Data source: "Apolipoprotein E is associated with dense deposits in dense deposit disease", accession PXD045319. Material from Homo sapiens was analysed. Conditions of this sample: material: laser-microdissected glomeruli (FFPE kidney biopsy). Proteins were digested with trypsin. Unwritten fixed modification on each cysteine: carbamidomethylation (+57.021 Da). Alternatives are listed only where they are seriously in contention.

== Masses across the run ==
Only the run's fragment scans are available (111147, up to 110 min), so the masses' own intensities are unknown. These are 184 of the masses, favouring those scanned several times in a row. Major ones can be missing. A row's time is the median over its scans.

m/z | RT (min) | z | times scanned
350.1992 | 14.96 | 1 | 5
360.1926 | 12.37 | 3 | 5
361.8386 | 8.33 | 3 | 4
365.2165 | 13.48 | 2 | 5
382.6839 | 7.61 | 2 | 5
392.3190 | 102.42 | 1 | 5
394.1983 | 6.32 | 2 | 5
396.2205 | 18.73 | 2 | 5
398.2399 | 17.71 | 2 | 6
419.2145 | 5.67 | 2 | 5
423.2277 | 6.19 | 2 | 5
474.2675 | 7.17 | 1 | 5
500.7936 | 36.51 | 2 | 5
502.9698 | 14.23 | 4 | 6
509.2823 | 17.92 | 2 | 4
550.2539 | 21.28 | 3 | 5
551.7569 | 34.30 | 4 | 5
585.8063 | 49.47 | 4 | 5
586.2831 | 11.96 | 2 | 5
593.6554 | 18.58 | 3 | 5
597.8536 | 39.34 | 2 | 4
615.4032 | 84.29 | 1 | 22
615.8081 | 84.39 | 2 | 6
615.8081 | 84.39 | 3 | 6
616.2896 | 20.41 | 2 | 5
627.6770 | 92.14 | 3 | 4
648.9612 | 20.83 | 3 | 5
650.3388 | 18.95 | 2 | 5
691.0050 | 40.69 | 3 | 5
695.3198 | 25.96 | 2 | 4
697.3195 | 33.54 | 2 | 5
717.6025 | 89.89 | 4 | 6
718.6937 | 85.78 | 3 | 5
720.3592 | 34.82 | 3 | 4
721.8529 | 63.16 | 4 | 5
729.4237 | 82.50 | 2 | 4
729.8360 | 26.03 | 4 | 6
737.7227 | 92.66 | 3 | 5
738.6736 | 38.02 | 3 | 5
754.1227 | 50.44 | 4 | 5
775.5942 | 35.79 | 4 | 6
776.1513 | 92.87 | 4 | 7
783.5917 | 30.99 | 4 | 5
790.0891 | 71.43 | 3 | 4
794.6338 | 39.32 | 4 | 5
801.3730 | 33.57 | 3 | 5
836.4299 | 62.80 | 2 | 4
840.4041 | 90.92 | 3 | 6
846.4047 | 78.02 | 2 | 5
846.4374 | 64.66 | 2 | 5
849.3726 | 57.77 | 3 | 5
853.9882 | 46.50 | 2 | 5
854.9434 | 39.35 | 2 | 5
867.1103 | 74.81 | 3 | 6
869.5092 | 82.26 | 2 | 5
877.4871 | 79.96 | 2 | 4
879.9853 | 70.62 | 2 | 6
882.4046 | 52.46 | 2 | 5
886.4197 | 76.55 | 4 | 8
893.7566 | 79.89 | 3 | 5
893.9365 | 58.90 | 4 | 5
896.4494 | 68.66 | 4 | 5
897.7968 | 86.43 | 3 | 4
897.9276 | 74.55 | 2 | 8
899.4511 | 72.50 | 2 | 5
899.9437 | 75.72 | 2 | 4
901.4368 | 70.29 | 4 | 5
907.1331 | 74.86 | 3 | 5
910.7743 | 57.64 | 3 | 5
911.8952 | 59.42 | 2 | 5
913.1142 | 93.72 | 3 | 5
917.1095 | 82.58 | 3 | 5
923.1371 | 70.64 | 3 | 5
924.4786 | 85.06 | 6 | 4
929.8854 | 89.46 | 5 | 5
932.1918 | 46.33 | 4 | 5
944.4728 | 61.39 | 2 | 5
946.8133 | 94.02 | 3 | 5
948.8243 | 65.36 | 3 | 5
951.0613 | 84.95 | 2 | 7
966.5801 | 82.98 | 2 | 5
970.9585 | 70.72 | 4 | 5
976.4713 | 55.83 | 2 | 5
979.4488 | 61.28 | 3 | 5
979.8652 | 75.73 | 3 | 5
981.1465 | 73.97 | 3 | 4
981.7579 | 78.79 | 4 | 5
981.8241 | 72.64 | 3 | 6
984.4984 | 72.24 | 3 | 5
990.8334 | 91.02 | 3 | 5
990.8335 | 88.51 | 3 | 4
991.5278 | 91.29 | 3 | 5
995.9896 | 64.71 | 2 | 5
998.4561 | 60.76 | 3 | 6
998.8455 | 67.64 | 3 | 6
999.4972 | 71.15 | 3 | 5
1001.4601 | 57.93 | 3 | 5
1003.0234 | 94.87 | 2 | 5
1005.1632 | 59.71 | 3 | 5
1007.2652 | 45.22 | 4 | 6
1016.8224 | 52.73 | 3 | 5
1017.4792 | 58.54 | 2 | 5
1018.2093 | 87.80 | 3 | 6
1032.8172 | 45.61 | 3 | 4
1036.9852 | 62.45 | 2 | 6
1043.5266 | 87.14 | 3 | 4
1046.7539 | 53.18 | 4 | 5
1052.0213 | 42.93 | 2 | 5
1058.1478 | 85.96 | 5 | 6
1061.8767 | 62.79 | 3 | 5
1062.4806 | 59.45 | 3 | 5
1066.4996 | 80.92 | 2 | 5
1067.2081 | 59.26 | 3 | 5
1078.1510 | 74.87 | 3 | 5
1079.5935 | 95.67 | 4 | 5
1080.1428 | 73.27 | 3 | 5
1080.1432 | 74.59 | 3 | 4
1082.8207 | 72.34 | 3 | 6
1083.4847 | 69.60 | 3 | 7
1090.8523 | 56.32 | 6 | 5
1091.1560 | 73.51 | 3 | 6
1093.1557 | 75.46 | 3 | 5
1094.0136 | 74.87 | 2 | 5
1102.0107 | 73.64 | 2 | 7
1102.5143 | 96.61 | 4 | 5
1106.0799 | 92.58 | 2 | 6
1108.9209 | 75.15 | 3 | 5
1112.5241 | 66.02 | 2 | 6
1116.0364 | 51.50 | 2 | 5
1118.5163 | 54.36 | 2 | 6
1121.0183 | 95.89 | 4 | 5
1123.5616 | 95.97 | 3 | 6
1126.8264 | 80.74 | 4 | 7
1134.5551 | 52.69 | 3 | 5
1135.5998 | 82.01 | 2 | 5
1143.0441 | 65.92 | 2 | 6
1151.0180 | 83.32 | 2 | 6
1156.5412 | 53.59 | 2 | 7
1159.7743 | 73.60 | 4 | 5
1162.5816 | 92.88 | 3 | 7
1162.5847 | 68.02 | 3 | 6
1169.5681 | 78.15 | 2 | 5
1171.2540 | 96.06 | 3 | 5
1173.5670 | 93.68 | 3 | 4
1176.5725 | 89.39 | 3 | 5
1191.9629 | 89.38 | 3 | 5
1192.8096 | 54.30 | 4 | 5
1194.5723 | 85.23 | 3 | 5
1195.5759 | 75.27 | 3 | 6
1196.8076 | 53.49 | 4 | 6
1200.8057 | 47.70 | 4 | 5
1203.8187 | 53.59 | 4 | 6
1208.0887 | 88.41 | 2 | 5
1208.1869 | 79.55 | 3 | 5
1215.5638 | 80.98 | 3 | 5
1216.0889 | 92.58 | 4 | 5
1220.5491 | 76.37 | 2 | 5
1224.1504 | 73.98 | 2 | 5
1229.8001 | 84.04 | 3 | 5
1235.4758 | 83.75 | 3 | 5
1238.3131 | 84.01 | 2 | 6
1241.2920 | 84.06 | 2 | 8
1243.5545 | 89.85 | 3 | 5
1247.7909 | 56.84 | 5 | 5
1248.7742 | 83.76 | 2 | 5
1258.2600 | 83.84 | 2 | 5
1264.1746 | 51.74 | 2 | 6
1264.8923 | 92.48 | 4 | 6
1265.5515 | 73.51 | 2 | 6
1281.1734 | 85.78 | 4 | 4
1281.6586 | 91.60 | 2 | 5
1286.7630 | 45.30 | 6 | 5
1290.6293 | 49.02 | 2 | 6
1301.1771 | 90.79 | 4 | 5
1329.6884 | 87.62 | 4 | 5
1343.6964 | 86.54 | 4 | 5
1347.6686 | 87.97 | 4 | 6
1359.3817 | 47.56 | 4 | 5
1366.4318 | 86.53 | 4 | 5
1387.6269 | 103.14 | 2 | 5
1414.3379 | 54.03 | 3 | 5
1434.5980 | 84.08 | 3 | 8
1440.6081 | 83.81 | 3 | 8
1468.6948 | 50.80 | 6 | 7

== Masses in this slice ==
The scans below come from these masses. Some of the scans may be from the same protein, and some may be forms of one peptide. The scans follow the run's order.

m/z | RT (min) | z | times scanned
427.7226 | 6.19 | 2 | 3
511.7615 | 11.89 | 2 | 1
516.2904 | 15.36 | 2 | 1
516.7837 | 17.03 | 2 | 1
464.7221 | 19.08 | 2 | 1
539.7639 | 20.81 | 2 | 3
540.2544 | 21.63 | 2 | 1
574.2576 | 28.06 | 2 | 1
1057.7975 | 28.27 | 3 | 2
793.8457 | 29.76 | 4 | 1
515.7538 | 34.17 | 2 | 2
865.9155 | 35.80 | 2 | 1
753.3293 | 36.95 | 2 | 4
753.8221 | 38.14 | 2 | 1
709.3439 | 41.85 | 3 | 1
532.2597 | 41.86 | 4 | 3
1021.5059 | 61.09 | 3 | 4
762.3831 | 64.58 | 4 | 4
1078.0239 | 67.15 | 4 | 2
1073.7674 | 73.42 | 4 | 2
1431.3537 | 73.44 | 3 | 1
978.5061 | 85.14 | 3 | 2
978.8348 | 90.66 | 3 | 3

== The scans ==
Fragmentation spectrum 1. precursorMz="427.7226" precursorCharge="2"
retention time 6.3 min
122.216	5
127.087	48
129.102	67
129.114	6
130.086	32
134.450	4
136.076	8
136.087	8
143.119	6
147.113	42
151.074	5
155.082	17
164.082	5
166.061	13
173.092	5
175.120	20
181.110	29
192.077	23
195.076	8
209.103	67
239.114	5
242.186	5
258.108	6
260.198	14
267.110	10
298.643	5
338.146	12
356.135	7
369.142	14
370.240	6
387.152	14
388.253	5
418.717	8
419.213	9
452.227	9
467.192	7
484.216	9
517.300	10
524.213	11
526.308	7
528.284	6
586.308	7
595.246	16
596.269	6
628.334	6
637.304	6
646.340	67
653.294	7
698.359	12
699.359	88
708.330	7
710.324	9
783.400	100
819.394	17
What it could be:
#1 AHEEQLK | secure, 99%
Fragment ions:
129.102  y(1)-H2O
130.086  y(1)-NH3
147.113  y(1)
181.110  a(2)
209.103  b(2)
239.114  internal HE-CO
242.186  y(2)-H2O
258.108  internal EQ
260.198  y(2)
267.110  internal HE
338.146  b(3)
369.142  internal EEQ-H2O
387.152  internal EEQ
388.253  y(3)
418.717  precursor-H2O(2+)
419.213  precursor-NH3(2+)
467.192  b(4)
517.300  y(4)
524.213  internal HEEQ
595.246  b(5)
628.334  y(5)-H2O
646.340  y(5)
708.330  b(6)
783.400  y(6)

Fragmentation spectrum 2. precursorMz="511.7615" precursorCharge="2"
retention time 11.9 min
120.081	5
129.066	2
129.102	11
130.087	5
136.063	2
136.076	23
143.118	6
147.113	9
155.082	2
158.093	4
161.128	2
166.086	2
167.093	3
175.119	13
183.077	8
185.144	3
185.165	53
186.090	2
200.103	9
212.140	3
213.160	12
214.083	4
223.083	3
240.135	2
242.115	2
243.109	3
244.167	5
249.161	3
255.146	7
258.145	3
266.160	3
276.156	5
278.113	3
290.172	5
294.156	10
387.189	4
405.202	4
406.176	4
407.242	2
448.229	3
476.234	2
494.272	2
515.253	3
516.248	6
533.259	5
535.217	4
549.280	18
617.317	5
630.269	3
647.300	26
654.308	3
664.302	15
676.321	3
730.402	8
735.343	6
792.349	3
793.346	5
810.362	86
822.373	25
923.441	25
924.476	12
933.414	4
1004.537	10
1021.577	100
What it could be:
#1 VLYNQEEK | secure, 99%
Fragment ions:
129.102  y(1)-H2O
130.087  y(1)-NH3
136.076  imm Y
147.113  y(1)
185.165  a(2)
213.160  b(2)
243.109  internal NQ
258.145  y(2)-H2O
276.156  y(2)
278.113  internal YN
387.189  y(3)-H2O
405.202  y(3)
515.253  y(4)-H2O
533.259  y(4)
535.217  internal YNQE
630.269  y(5)-NH3
647.300  y(5)
792.349  y(6)-H2O
793.346  y(6)-NH3
810.362  y(6)
923.441  y(7)

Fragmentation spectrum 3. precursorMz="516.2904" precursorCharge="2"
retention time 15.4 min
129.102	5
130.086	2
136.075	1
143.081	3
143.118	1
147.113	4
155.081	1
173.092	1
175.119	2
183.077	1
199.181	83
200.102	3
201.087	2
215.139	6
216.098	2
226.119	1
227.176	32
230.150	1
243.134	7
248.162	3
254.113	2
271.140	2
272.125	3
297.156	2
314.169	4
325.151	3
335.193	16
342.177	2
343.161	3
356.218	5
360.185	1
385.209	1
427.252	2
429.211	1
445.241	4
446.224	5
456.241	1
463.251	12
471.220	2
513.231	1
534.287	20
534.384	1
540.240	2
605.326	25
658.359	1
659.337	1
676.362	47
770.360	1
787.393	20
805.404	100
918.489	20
What it could be:
#1 LLEAAAQSTK | secure, 99%
Fragment ions:
129.102  y(1)-H2O
130.086  y(1)-NH3
143.081  internal AA
147.113  y(1)
173.092  internal EA-CO
183.077  internal EA-H2O
199.181  a(2)
200.102  internal AQ
201.087  internal EA
215.139  internal LE-CO
216.098  internal QS
227.176  b(2)
230.150  y(2)-H2O
243.134  internal LE
248.162  y(2)
254.113  internal EAA-H2O
271.140  internal AAQ
272.125  internal EAA
314.169  internal LEA
335.193  y(3)
342.177  internal AAAQ
343.161  internal EAAA
356.218  b(3)
385.209  internal LEAA
427.252  b(4)
445.241  y(4)-H2O
446.224  y(4)-NH3
463.251  y(4)
534.287  y(5)
605.326  y(6)
659.337  y(7)-NH3
676.362  y(7)
787.393  y(8)-H2O
805.404  y(8)
918.489  y(9)

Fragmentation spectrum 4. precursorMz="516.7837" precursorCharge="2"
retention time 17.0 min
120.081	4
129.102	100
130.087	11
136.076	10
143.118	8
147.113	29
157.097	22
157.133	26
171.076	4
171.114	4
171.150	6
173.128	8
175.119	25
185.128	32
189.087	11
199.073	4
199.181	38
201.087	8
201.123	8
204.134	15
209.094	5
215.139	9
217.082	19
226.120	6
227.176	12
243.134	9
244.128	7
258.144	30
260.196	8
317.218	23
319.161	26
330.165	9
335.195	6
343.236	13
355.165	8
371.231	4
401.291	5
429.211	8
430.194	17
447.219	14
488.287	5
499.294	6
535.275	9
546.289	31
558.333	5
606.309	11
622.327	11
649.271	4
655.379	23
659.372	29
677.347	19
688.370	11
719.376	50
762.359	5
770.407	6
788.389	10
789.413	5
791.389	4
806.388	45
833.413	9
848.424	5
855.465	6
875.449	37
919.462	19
Relative to scan 3, the neutral mass is about 0.99 Da heavier. Recurring here: scan 3's b(2), y(1) and y(3). Shifted by that mass: scan 3's y(5) to 535.275, y(6) to 606.309, y(7) to 677.347, y(8) to 806.388.
What it could be:
#1 LLEAAAQ(+0.98)STK | secure, 98%
Fragment ions:
129.102  y(1)-H2O
130.087  y(1)-NH3
147.113  y(1)
199.181  a(2)
227.176  b(2)
335.195  y(3)
535.275  y(5)
606.309  y(6)
677.347  y(7)
806.388  y(8)

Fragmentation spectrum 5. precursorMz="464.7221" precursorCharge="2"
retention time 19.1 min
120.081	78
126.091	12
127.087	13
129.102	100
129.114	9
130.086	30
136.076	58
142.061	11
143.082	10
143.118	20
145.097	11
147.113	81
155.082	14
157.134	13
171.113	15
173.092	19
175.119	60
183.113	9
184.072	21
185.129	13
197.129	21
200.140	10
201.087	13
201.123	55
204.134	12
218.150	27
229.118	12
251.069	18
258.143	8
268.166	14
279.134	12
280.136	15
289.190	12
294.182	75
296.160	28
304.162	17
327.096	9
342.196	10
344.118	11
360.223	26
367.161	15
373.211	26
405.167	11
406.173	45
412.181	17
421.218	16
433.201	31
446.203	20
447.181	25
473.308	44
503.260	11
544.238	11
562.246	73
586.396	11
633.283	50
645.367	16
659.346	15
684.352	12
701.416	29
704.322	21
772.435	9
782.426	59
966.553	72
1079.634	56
What it could be:
#1 (-17.03)-QLAAEEER | secure, 99%
Fragment ions:
129.114  imm R
175.119  y(1)
197.129  a(2)
268.166  a(3)
279.134  b(3)-NH3
296.160  b(3)
304.162  y(2)
433.201  y(3)
544.238  y(4)-H2O
562.246  y(4)
633.283  y(5)
704.322  y(6)

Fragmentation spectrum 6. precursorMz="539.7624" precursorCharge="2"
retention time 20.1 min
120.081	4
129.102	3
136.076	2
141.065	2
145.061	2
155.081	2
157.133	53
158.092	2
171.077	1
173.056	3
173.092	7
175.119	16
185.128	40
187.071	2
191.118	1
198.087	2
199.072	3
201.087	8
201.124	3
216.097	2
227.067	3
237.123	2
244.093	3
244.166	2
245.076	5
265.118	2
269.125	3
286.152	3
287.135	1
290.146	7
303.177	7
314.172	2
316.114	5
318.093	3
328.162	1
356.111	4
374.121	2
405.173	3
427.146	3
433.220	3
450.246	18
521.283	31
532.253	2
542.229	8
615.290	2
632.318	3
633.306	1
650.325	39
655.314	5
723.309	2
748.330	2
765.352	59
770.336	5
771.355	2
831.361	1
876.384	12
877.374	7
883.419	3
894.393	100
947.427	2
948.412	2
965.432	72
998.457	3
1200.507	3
What it could be:
#1 LAEDEAFQR | secure, 99%
Fragment ions:
120.081  imm F
157.133  a(2)
158.092  y(1)-NH3
173.092  internal AE-CO
175.119  y(1)
185.128  b(2)
201.087  internal AE
227.067  internal ED-H2O
245.076  internal ED
286.152  y(2)-NH3
303.177  y(2)
314.172  b(3)
316.114  internal AED
356.111  internal EDE-H2O
374.121  internal EDE
433.220  y(3)-NH3
450.246  y(3)
521.283  y(4)
632.318  y(5)-H2O
650.325  y(5)
748.330  y(6)-NH3
765.352  y(6)
876.384  y(7)-H2O
877.374  y(7)-NH3
894.393  y(7)
947.427  y(8)-H2O
948.412  y(8)-NH3
965.432  y(8)
Likely also present: ADGATSDDLDLHDDR (3+), giving b(2) 187.071, b(3) 244.093, y(2) 290.146, y(3) 405.173, y(4) 542.229, y(5) 655.314, y(8) 998.457, y(10) 1200.507

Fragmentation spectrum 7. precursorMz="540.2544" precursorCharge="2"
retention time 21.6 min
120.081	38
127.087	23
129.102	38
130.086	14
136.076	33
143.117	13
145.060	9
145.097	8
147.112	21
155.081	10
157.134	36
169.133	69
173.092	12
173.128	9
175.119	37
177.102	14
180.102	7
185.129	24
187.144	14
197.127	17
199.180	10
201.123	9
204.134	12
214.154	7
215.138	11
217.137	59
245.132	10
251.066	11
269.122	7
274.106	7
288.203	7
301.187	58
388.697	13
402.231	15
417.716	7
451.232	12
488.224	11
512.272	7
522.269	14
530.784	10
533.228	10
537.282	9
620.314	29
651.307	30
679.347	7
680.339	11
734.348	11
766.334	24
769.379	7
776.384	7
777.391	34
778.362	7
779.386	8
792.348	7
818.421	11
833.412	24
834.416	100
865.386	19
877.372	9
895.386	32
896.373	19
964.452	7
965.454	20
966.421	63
Relative to scan 6, this peptide measures about 0.98 Da heavier. Recurring here: scan 6's b(2) and y(1). Moved by the same mass: scan 6's y(3) to 451.232, y(4) to 522.269, y(5) to 651.307, y(6) to 766.334, y(7) to 895.386.
What it could be:
#1 LAEDEAFQ(+0.98)R | secure, 98%
Fragment ions:
120.081  imm F
157.134  a(2)
175.119  y(1)
185.129  b(2)
451.232  y(3)
522.269  y(4)
651.307  y(5)
766.334  y(6)
877.372  y(7)-H2O
895.386  y(7)
966.421  y(8)

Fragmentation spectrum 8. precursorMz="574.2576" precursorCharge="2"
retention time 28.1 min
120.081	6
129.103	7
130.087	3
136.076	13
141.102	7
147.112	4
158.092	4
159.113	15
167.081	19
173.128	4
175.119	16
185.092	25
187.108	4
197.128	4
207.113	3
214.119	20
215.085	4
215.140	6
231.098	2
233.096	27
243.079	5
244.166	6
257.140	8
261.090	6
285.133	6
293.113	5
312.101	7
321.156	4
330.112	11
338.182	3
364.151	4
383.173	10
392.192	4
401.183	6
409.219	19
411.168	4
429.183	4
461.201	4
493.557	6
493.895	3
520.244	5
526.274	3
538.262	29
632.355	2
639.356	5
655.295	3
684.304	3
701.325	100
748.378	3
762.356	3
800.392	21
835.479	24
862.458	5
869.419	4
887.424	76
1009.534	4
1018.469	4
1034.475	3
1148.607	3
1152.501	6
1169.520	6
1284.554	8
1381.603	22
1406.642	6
What it could be:
#1 EMSVYEAYR | secure, 99%
Fragment ions:
136.076  imm Y
158.092  y(1)-NH3
159.113  internal SV-CO
175.119  y(1)
187.108  internal SV
233.096  a(2)
243.079  b(2)-H2O
261.090  b(2)
293.113  internal YE
321.156  y(2)-NH3
330.112  b(3)-H2O
338.182  y(2)
364.151  internal YEA
392.192  y(3)-NH3
409.219  y(3)
429.183  b(4)-H2O
538.262  y(4)
684.304  y(5)-NH3
701.325  y(5)
800.392  y(6)
869.419  y(7)-H2O
887.424  y(7)
1018.469  y(8)

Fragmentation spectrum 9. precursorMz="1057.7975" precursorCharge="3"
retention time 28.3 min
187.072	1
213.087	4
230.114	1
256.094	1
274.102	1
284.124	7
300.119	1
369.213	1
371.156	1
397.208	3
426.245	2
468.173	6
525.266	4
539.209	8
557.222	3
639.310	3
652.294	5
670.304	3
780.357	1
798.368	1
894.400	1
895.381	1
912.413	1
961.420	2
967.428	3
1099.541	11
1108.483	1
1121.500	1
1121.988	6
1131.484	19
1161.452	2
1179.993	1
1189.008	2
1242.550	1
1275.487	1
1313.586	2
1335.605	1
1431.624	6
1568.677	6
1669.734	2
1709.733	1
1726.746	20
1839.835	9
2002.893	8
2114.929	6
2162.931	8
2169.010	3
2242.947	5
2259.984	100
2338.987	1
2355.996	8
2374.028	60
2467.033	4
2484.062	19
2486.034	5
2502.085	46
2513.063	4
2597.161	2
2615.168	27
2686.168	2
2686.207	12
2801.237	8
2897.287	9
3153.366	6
What it could be:
#1 EGSPDALQNPCYIGTHGCDTNAACRPGPR | secure, 99%
Fragment ions:
187.072  b(2)
213.087  internal PD
256.094  b(3)-H2O
274.102  b(3)
284.124  internal PDA
300.119  internal SPD
371.156  b(4)
397.208  internal PDAL
426.245  y(4)
468.173  b(5)-H2O
525.266  internal PDALQ
539.209  b(6)-H2O
557.222  b(6)
639.310  internal PDALQN
652.294  b(7)-H2O
670.304  b(7)
780.357  b(8)-H2O
798.368  b(8)
894.400  b(9)-H2O
895.381  b(9)-NH3
912.413  b(9)
1099.541  y(10)
1121.500  y(20)-H2O(2+)
1121.988  y(20)-NH3(2+)
1179.993  b(22)(2+)
1242.550  y(22)-H2O(2+)
1431.624  y(13)
1568.677  y(14)
1669.734  y(15)
1709.733  y(16)-NH3
1726.746  y(16)
1839.835  y(17)
2002.893  y(18)
2162.931  y(19)
2242.947  y(20)-NH3
2259.984  y(20)
2355.996  y(21)-H2O
2374.028  y(21)
2484.062  y(22)-H2O
2502.085  y(22)
2597.161  y(23)-H2O
2615.168  y(23)
2686.207  y(24)
2801.237  y(25)

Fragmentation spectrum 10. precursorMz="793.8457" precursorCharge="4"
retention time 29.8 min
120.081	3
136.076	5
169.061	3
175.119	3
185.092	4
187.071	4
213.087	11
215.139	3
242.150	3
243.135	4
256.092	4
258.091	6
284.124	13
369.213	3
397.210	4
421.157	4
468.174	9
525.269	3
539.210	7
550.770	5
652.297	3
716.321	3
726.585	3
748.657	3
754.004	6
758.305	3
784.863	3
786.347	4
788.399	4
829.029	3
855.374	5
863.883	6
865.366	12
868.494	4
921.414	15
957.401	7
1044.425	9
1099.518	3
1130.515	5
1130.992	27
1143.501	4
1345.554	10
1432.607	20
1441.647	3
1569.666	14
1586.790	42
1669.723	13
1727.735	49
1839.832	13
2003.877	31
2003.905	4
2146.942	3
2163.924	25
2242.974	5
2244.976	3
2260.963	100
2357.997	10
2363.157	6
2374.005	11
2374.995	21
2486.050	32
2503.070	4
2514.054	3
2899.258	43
What it could be:
#1 EGSPDALQNPCYIGTHGCDTN(+0.98)AACRPGPR | uncertain, 40%
Fragment ions:
136.076  imm Y
169.061  b(2)-H2O
175.119  y(1)
185.092  internal SP
187.071  b(2)
213.087  internal PD
242.150  internal LQ
256.092  b(3)-H2O
258.091  internal PC
284.124  internal PDA
397.210  internal PDAL
421.157  internal PCY
468.174  b(5)-H2O
525.269  internal PDALQ
539.210  b(6)-H2O
550.770  y(10)(2+)
652.297  b(7)-H2O
855.374  y(16)-H2O(2+)
1130.992  y(20)(2+)
1432.607  y(13)
1569.666  y(14)
1727.735  y(16)
2003.877  y(18)
2163.924  y(19)
2242.974  y(20)-H2O
2260.963  y(20)
2357.997  y(21)-NH3
2374.995  y(21)
2486.050  y(22)-NH3
2503.070  y(22)
2899.258  y(26)

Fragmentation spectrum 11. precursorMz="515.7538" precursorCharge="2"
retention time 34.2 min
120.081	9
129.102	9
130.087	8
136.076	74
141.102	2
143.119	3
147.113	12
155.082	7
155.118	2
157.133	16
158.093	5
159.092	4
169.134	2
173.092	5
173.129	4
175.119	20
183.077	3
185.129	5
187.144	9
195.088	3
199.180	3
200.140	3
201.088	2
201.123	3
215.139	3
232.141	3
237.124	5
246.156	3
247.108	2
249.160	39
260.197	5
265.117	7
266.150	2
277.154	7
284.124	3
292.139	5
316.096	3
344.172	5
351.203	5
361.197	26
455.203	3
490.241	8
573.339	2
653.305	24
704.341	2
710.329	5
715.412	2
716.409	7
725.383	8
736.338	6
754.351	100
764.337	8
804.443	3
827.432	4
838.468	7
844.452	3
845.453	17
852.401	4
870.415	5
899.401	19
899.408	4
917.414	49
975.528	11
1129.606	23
What it could be:
#1 IYTYQ(+0.98)WR | secure, 99%
Fragment ions:
136.076  imm Y
158.093  y(1)-NH3
159.092  imm W
175.119  y(1)
237.124  internal YT-CO
247.108  internal YT-H2O
249.160  a(2)
265.117  internal YT
277.154  b(2)
344.172  y(2)-NH3
361.197  y(2)
490.241  y(3)
653.305  y(4)
736.338  y(5)-H2O
754.351  y(5)
899.408  y(6)-H2O
917.414  y(6)

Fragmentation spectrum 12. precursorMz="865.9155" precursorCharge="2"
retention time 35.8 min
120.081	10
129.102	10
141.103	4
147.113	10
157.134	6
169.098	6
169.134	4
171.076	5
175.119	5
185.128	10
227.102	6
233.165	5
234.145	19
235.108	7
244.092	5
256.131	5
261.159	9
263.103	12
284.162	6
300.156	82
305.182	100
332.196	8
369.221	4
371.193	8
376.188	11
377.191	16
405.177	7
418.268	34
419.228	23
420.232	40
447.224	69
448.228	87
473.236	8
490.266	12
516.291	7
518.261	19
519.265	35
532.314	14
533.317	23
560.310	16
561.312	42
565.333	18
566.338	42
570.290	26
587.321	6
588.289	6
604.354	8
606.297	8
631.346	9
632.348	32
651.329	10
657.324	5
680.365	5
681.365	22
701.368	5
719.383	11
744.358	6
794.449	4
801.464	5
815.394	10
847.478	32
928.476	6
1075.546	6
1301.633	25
What it could be:
#1 SSSPAPEFLASSPPDNK | probable, 90%
Fragment ions:
120.081  imm F
129.102  y(1)-H2O
147.113  y(1)
244.092  b(3)-H2O
261.159  y(2)
376.188  y(3)
473.236  y(4)
570.290  y(5)
651.329  y(12)(2+)
657.324  y(6)
744.358  y(7)
815.394  y(8)
928.476  y(9)
1075.546  y(10)
1301.633  y(12)

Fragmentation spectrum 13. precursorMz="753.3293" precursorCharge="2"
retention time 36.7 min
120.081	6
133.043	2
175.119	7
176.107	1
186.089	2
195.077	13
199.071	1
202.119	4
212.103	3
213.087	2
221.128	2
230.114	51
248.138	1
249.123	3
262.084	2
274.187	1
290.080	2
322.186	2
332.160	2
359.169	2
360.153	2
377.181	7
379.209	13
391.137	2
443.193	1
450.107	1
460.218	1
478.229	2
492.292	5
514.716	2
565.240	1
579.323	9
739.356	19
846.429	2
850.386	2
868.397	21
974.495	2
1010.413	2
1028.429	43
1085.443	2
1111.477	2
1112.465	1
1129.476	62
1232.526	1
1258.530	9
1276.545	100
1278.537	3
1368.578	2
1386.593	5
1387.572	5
What it could be:
#1 TQFTCECSIGFR | secure, 99%
Fragment ions:
120.081  imm F
133.043  imm C(cam)
175.119  y(1)
202.119  a(2)
212.103  b(2)-H2O
213.087  b(2)-NH3
221.128  internal FT-CO
230.114  b(2)
249.123  internal FT
262.084  internal TC
290.080  internal CE
322.186  y(2)
359.169  b(3)-H2O
360.153  b(3)-NH3
377.181  b(3)
379.209  y(3)
450.107  internal CEC
460.218  b(4)-H2O
478.229  b(4)
492.292  y(4)
514.716  y(8)(2+)
565.240  y(9)(2+)
579.323  y(5)
739.356  y(6)
850.386  y(7)-H2O
868.397  y(7)
1010.413  y(8)-H2O
1028.429  y(8)
1129.476  y(9)
1258.530  y(10)-H2O
1276.545  y(10)
1386.593  y(11)-H2O
1387.572  y(11)-NH3

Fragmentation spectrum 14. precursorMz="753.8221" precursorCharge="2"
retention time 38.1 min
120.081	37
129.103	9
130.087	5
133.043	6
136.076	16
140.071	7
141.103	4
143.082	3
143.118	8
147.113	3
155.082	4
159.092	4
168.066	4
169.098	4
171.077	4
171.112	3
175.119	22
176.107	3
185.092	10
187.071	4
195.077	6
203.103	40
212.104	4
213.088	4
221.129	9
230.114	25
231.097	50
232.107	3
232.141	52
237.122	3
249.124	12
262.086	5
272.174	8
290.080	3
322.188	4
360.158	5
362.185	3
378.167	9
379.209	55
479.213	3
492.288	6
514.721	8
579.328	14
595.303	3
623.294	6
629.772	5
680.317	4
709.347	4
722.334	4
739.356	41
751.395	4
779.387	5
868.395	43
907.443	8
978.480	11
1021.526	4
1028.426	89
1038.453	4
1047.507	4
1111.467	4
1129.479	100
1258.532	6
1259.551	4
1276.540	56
Compared with scan 13, the neutral mass is about 0.99 Da heavier. Recurring here: scan 13's y(4), y(5), y(6), y(7), y(8), y(8)(2+), y(9) and y(10). Shifted by that mass: that scan's b(2) to 231.097, b(3) to 378.167, b(4) to 479.213.
What it could be:
#1 TQ(+0.98)FTCECSIGFR | secure, 98%
Fragment ions:
120.081  imm F
133.043  imm C(cam)
143.118  internal IG-CO
171.112  internal IG
175.119  y(1)
203.103  a(2)
213.088  b(2)-H2O
221.129  internal FT-CO
231.097  b(2)
249.124  internal FT
262.086  internal TC
290.080  internal CE
322.188  y(2)
360.158  b(3)-H2O
362.185  y(3)-NH3
378.167  b(3)
379.209  y(3)
479.213  b(4)
492.288  y(4)
514.721  y(8)(2+)
579.328  y(5)
629.772  y(10)-H2O(2+)
722.334  y(6)-NH3
739.356  y(6)
868.395  y(7)
1028.426  y(8)
1111.467  y(9)-H2O
1129.479  y(9)
1258.532  y(10)-H2O
1276.540  y(10)

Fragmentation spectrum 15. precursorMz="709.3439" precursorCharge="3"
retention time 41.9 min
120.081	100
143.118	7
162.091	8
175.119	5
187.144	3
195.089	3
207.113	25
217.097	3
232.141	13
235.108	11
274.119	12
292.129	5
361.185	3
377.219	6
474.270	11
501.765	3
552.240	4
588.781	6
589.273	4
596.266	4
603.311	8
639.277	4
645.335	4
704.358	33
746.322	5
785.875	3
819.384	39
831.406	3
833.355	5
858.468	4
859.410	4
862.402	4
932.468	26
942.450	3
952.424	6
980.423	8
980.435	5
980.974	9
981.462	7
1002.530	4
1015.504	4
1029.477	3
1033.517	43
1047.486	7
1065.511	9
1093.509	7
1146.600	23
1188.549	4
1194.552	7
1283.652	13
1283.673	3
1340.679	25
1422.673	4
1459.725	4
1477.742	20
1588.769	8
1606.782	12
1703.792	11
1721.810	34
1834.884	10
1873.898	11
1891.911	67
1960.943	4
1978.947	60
What it could be:
#1 FSGIDEHGHLTIDTELEGR | secure, 99%
Fragment ions:
120.081  imm F
175.119  y(1)
195.089  internal HG
207.113  a(2)
217.097  b(2)-H2O
232.141  y(2)
235.108  b(2)
274.119  b(3)-H2O
292.129  b(3)
361.185  y(3)
474.270  y(4)
588.781  b(11)-H2O(2+)
603.311  y(5)
704.358  y(6)
819.384  y(7)
932.468  y(8)
952.424  a(9)
980.423  b(9)
980.974  y(18)-H2O(2+)
981.462  y(18)-NH3(2+)
1015.504  y(9)-H2O
1033.517  y(9)
1065.511  a(10)
1093.509  b(10)
1146.600  y(10)
1194.552  b(11)
1283.652  y(11)
1340.679  y(12)
1422.673  b(13)
1459.725  y(13)-H2O
1477.742  y(13)
1588.769  y(14)-H2O
1606.782  y(14)
1703.792  y(15)-H2O
1721.810  y(15)
1834.884  y(16)
1873.898  y(17)-H2O
1891.911  y(17)
1960.943  y(18)-H2O
1978.947  y(18)

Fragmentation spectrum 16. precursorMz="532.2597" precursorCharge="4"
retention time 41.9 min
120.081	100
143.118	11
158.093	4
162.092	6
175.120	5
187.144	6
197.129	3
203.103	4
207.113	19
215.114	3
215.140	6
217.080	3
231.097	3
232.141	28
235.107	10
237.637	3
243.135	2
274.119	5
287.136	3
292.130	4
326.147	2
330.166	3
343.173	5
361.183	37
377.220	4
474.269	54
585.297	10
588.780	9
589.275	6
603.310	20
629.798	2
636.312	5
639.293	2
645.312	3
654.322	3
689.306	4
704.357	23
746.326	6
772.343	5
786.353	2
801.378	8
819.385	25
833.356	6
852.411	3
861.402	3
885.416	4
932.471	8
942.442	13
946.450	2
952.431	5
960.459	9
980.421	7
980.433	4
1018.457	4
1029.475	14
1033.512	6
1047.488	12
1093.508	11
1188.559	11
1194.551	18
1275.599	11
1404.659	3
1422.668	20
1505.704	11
The same neutral mass as scan 15, at another charge and at about the same time. Recurring here: scan 15's y(2), y(3), y(4), y(5), y(6), y(7), y(8) and y(9).
What it could be:
#1 FSGIDEHGHLTIDTELEGR | secure, 99%
Fragment ions:
120.081  imm F
158.093  y(1)-NH3
175.120  y(1)
187.144  internal LT-CO
197.129  internal LT-H2O
203.103  internal TE-CO
207.113  a(2)
215.114  y(2)-NH3
215.140  internal LT
217.080  internal DT
231.097  internal TE
232.141  y(2)
235.107  b(2)
237.637  y(4)(2+)
243.135  internal EL
274.119  b(3)-H2O
292.130  b(3)
330.166  internal TID
343.173  y(3)-H2O
361.183  y(3)
474.269  y(4)
585.297  y(5)-H2O
588.780  b(11)-H2O(2+)
603.310  y(5)
645.312  b(12)-H2O(2+)
654.322  b(12)(2+)
704.357  y(6)
786.353  b(7)
801.378  y(7)-H2O
819.385  y(7)
852.411  y(15)-H2O(2+)
861.402  y(15)(2+)
932.471  y(8)
946.450  y(17)(2+)
952.431  a(9)
980.421  b(9)
1033.512  y(9)
1093.508  b(10)
1194.551  b(11)
1404.659  b(13)-H2O
1422.668  b(13)
1505.704  b(14)-H2O

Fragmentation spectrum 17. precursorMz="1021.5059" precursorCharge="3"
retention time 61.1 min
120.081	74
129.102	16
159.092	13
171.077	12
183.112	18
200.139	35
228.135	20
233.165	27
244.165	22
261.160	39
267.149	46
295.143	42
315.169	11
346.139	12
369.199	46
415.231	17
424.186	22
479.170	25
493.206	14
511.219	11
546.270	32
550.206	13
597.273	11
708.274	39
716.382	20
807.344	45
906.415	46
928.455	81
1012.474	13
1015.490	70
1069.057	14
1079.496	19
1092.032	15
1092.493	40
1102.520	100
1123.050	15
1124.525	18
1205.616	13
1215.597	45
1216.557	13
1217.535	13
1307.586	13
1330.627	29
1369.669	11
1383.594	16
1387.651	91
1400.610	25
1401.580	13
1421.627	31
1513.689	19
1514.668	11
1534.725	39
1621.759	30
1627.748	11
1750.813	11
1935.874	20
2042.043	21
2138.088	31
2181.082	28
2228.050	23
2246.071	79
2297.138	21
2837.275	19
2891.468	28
What it could be:
#1 IFVGSSQVPIVFENTDLHSYVVM(+15.99)N(+0.98)HGR | uncertain, 60%
Fragment ions:
120.081  imm F
233.165  a(2)
261.160  b(2)
369.199  y(3)
1079.496  y(9)
1123.050  y(19)(2+)
1216.557  y(10)
1935.874  y(16)
2181.082  y(19)-CH4SO
2228.050  y(19)-NH3

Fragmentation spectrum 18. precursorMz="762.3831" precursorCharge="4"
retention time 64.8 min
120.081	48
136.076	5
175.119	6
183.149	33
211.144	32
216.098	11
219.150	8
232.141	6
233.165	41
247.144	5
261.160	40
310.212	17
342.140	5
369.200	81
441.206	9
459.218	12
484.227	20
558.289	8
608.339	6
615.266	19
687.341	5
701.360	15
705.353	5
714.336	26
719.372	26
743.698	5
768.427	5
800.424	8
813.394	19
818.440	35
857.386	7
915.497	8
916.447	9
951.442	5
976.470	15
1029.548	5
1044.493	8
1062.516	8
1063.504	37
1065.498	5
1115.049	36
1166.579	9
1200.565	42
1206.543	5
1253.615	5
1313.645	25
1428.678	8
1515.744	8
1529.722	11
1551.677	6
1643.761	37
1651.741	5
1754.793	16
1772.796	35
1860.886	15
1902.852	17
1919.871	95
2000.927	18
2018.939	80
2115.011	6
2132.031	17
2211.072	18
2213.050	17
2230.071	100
What it could be:
#1 IFVGSSQVPIVFENTDLHSYVVMN(+0.98)HGR | secure, 99%
Fragment ions:
120.081  imm F
136.076  imm Y
175.119  y(1)
183.149  internal PI-CO
211.144  internal PI
216.098  internal SQ
219.150  internal FV-CO
232.141  y(2)
233.165  a(2)
247.144  internal FV
261.160  b(2)
310.212  internal VPI
369.200  y(3)
484.227  y(4)
615.266  y(5)
701.360  b(7)-H2O
714.336  y(6)
719.372  b(7)
743.698  y(19)(3+)
800.424  b(8)-H2O
818.440  b(8)
915.497  b(9)
951.442  y(16)-H2O(2+)
976.470  y(8)
1063.504  y(9)
1115.049  y(19)(2+)
1200.565  y(10)
1313.645  y(11)
1428.678  y(12)
1529.722  y(13)
1643.761  y(14)
1754.793  y(15)-H2O
1772.796  y(15)
1902.852  y(16)-NH3
1919.871  y(16)
2000.927  y(17)-H2O
2018.939  y(17)
2115.011  y(18)-NH3
2132.031  y(18)
2211.072  y(19)-H2O

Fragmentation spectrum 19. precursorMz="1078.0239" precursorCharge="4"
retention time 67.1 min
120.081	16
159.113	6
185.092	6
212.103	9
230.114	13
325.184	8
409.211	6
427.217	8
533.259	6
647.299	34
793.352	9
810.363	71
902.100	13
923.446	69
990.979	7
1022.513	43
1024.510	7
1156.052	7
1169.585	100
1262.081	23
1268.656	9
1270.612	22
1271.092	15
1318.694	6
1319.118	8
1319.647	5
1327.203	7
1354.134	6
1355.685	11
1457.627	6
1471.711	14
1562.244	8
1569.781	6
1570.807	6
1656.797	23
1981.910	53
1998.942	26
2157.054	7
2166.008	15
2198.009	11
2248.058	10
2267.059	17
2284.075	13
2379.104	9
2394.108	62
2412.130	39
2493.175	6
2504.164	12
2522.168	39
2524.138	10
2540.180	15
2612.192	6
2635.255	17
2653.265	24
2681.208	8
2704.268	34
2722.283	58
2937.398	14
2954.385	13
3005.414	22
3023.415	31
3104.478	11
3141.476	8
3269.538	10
Compared with scan 2, the neutral mass is about 3286.56 Da heavier. The peaks in common include scan 2's y(4), y(5), y(6) and y(7).
What it could be:
#1 QTITFQECVHDDSRPALPSTQQLSVDSVFVLYNQEEK | probable, 90%
Fragment ions:
120.081  imm F
185.092  internal PS
212.103  b(2)-H2O
230.114  b(2)
325.184  b(3)-H2O
427.217  b(4)-NH3
533.259  y(4)
647.299  y(5)
810.363  y(6)
923.446  y(7)
990.979  b(17)-H2O(2+)
1022.513  y(8)
1169.585  y(9)
1262.081  b(22)-NH3(2+)
1268.656  y(10)
1270.612  b(22)(2+)
1355.685  y(11)
1562.244  b(28)-NH3(2+)
1569.781  y(13)
1656.797  y(14)
1981.910  b(17)-NH3
1998.942  b(17)
2166.008  b(19)-NH3
2267.059  b(20)-NH3
2284.075  b(20)
2394.108  b(21)-H2O
2412.130  b(21)
2522.168  b(22)-H2O
2540.180  b(22)
2635.255  b(23)-H2O
2653.265  b(23)
2722.283  b(24)-H2O
2937.398  b(26)-NH3
2954.385  b(26)
3023.415  b(27)-H2O
3269.538  b(29)-H2O

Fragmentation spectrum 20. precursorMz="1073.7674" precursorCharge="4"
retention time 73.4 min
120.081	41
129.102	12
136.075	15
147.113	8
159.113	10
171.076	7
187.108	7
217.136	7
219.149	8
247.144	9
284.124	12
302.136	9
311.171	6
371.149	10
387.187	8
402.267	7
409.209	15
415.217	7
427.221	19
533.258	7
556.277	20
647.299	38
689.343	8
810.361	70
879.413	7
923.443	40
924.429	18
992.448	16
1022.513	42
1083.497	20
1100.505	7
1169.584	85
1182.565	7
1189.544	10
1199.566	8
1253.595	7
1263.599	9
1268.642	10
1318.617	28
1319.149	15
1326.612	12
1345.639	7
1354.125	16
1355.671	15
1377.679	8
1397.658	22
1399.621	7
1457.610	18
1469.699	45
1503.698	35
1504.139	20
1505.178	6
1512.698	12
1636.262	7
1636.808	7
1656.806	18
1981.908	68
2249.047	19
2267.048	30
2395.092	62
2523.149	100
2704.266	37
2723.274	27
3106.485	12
Relative to scan 19, the neutral mass is about 17.03 Da lighter. The peaks in common include scan 19's y(5), y(6), y(7), y(8), y(9), y(10), y(11) and y(14). Moved by the same mass: scan 19's b(17) to 1981.908, b(20) to 2267.048, b(21) to 2395.092, b(22) to 2523.149.
What it could be:
#1 (-17.03)-QTITFQECVHDDSRPALPSTQQLSVDSVFVLYNQEEK | secure, 99%
Fragment ions:
120.081  imm F
129.102  y(1)-H2O
136.075  imm Y
147.113  y(1)
159.113  internal SV-CO
187.108  internal SV
219.149  internal VF-CO
247.144  internal VF
284.124  internal SVD-H2O
302.136  internal SVD
387.187  y(3)-H2O
409.209  b(4)-H2O
415.217  internal LSVD
427.221  b(4)
533.258  y(4)
556.277  b(5)-H2O
647.299  y(5)
810.361  y(6)
879.413  b(23)(3+)
923.443  y(7)
1022.513  y(8)
1083.497  b(19)(2+)
1169.584  y(9)
1189.544  b(21)-NH3(2+)
1268.642  y(10)
1318.617  b(23)(2+)
1355.671  y(11)
1457.610  b(12)
1503.698  b(27)-H2O(2+)
1512.698  b(27)(2+)
1656.806  y(14)
1981.908  b(17)
2249.047  b(20)-H2O
2267.048  b(20)
2395.092  b(21)
2523.149  b(22)
2723.274  b(24)
3106.485  b(28)-NH3

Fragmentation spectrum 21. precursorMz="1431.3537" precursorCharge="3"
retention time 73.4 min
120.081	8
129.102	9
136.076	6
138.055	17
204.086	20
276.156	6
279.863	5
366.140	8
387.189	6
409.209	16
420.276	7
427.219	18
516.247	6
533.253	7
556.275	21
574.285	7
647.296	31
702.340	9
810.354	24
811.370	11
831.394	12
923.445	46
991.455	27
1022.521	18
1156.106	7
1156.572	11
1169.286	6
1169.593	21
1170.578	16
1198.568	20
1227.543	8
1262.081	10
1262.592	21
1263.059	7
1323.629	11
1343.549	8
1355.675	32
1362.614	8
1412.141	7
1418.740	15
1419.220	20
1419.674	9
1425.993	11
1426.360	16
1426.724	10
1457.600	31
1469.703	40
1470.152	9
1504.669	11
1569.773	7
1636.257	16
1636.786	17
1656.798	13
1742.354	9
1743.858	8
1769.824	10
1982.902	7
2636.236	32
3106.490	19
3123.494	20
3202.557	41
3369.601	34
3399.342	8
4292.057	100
The same neutral mass as scan 20, in a different charge state and at about the same time. Recurring here: scan 20's y(4), y(5), y(6), y(7), y(8), y(9), y(11) and y(14).
What it could be:
#1 (-17.03)-QTITFQECVHDDSRPALPSTQQLSVDSVFVLYNQEEK | secure, 99%
Fragment ions:
120.081  imm F
129.102  y(1)-H2O
136.076  imm Y
276.156  y(2)
387.189  y(3)-H2O
409.209  b(4)-H2O
427.219  b(4)
533.253  y(4)
556.275  b(5)-H2O
574.285  b(5)
647.296  y(5)
702.340  b(6)
810.354  y(6)
831.394  b(7)
923.445  y(7)
991.455  b(17)(2+)
1022.521  y(8)
1169.593  y(9)
1227.543  b(10)
1262.081  b(22)(2+)
1262.592  b(22)(2+)+i
1355.675  y(11)
1457.600  b(12)
1569.773  y(13)
1656.798  y(14)
2636.236  b(23)
3106.490  b(28)-NH3
3123.494  b(28)
3202.557  y(28)
3369.601  b(30)
4292.057  precursor

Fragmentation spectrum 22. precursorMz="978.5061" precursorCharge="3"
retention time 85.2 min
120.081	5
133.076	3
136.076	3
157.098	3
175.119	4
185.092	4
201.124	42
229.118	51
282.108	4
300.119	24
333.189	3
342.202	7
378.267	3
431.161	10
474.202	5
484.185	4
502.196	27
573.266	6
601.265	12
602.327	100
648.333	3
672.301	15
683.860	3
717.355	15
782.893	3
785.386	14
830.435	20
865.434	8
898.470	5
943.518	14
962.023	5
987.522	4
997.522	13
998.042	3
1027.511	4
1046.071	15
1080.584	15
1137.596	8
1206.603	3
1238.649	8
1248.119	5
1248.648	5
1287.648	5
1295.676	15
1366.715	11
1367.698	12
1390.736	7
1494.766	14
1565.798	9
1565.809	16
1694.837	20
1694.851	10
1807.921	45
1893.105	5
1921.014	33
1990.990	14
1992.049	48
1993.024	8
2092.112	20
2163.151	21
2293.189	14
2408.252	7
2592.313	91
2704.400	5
What it could be:
#1 DLLPSDMAVALLEAQAGTGHIIDPATSAR | secure, 99%
Fragment ions:
157.098  internal PS-CO
175.119  y(1)
185.092  internal PS
201.124  a(2)
229.118  b(2)
282.108  internal PSD-H2O
300.119  internal PSD
333.189  y(3)
342.202  b(3)
431.161  internal PSDM
502.196  internal PSDMA
601.265  internal PSDMAV
602.327  y(6)
648.333  y(13)(2+)
683.860  y(14)(2+)
717.355  y(7)
830.435  y(8)
943.518  y(9)
987.522  y(20)-H2O(2+)
1046.071  y(21)(2+)
1080.584  y(10)
1137.596  y(11)
1206.603  b(24)-NH3(2+)
1238.649  y(12)
1248.119  y(25)(2+)
1287.648  y(26)-H2O(2+)
1295.676  y(13)
1366.715  y(14)
1494.766  y(15)
1565.798  y(16)
1694.851  y(17)
1807.921  y(18)
1921.014  y(19)
1990.990  b(20)
1992.049  y(20)
2293.189  y(23)
2408.252  y(24)
2592.313  y(26)

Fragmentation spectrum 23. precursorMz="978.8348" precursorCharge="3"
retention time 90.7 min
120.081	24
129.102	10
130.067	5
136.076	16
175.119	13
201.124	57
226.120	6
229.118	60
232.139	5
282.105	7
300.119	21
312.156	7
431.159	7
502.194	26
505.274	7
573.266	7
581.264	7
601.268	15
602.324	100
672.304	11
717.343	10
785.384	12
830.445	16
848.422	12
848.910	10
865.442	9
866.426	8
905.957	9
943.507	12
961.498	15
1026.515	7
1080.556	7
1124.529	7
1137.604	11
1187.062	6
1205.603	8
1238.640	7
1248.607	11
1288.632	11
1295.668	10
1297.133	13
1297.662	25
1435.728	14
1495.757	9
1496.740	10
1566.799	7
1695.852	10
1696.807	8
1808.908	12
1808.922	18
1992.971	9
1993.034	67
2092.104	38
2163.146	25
Relative to scan 22, the neutral mass is about 0.99 Da heavier. The peaks in common include scan 22's y(1), y(6), y(7), y(8), y(9), y(11), y(12) and y(13). Moved by the same mass: that scan's y(15) to 1495.757, y(16) to 1566.799, y(17) to 1695.852, y(18) to 1808.908, y(20) to 1993.034.
What it could be:
#1 DLLPSDMAVALLEAQ(+0.98)AGTGHIIDPATSAR | probable, 95%
Fragment ions:
175.119  y(1)
201.124  a(2)
229.118  b(2)
300.119  internal PSD
431.159  internal PSDM
502.194  internal PSDMA
505.274  y(5)
601.268  internal PSDMAV
602.324  y(6)
717.343  y(7)
830.445  y(8)
848.422  y(17)(2+)
943.507  y(9)
961.498  y(19)(2+)
1137.604  y(11)
1238.640  y(12)
1248.607  y(25)(2+)
1288.632  y(26)-NH3(2+)
1295.668  y(13)
1297.133  y(26)(2+)
1495.757  y(15)
1566.799  y(16)
1695.852  y(17)
1808.908  y(18)
1993.034  y(20)
2092.104  y(21)
2163.146  y(22)

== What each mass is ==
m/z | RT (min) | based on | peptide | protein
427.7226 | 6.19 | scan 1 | AHEEQLK | PLEC
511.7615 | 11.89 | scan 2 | VLYNQEEK | NID1
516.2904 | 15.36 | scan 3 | LLEAAAQSTK | PLEC
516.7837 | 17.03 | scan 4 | LLEAAAQ(+0.98)STK | PLEC
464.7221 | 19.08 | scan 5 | (-17.03)-QLAAEEER | PLEC
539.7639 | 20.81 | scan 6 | LAEDEAFQR | PLEC
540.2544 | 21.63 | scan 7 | LAEDEAFQ(+0.98)R | PLEC
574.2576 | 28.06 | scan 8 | EMSVYEAYR | PLEC
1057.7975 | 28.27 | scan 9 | EGSPDALQNPCYIGTHGCDTNAACRPGPR | NID1
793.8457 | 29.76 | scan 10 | EGSPDALQNPCYIGTHGCDTN(+0.98)AACRPGPR (only a guess) | NID1, if the peptide is right
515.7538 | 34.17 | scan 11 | IYTYQ(+0.98)WR | NID1
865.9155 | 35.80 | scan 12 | SSSPAPEFLASSPPDNK | FARP1
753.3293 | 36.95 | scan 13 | TQFTCECSIGFR | NID1
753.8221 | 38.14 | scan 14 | TQ(+0.98)FTCECSIGFR | NID1
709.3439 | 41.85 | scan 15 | FSGIDEHGHLTIDTELEGR | NID1
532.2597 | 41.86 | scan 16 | FSGIDEHGHLTIDTELEGR | NID1
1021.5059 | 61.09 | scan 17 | IFVGSSQVPIVFENTDLHSYVVM(+15.99)N(+0.98)HGR (uncertain) | NID1, if the peptide is right
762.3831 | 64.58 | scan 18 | IFVGSSQVPIVFENTDLHSYVVMN(+0.98)HGR | NID1
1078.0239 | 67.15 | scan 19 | QTITFQECVHDDSRPALPSTQQLSVDSVFVLYNQEEK | NID1
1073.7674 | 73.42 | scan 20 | (-17.03)-QTITFQECVHDDSRPALPSTQQLSVDSVFVLYNQEEK | NID1
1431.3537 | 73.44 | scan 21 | (-17.03)-QTITFQECVHDDSRPALPSTQQLSVDSVFVLYNQEEK | NID1
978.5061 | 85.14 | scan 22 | DLLPSDMAVALLEAQAGTGHIIDPATSAR | PLEC
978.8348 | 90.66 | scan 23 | DLLPSDMAVALLEAQ(+0.98)AGTGHIIDPATSAR | PLEC

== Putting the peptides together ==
- Scans 1, 3, 4, 5, 6, 7, 8, 22 and 23: 6 peptides of Plectin (PLEC, Q15149). These scans cover residues 1244-1250, 2006-2014, 2111-2118, 3184-3212, 4288-4296 and 4600-4609 of its 4684 residues.
- Scans 2, 9, 11, 13, 14, 15, 16, 18, 19, 20 and 21: 7 peptides of Nidogen-1 (NID1, P14543). These scans cover residues 442-468, 537-555, 604-647 and 662-702 of its 1247 residues. Scans 10 and 17 may belong here too.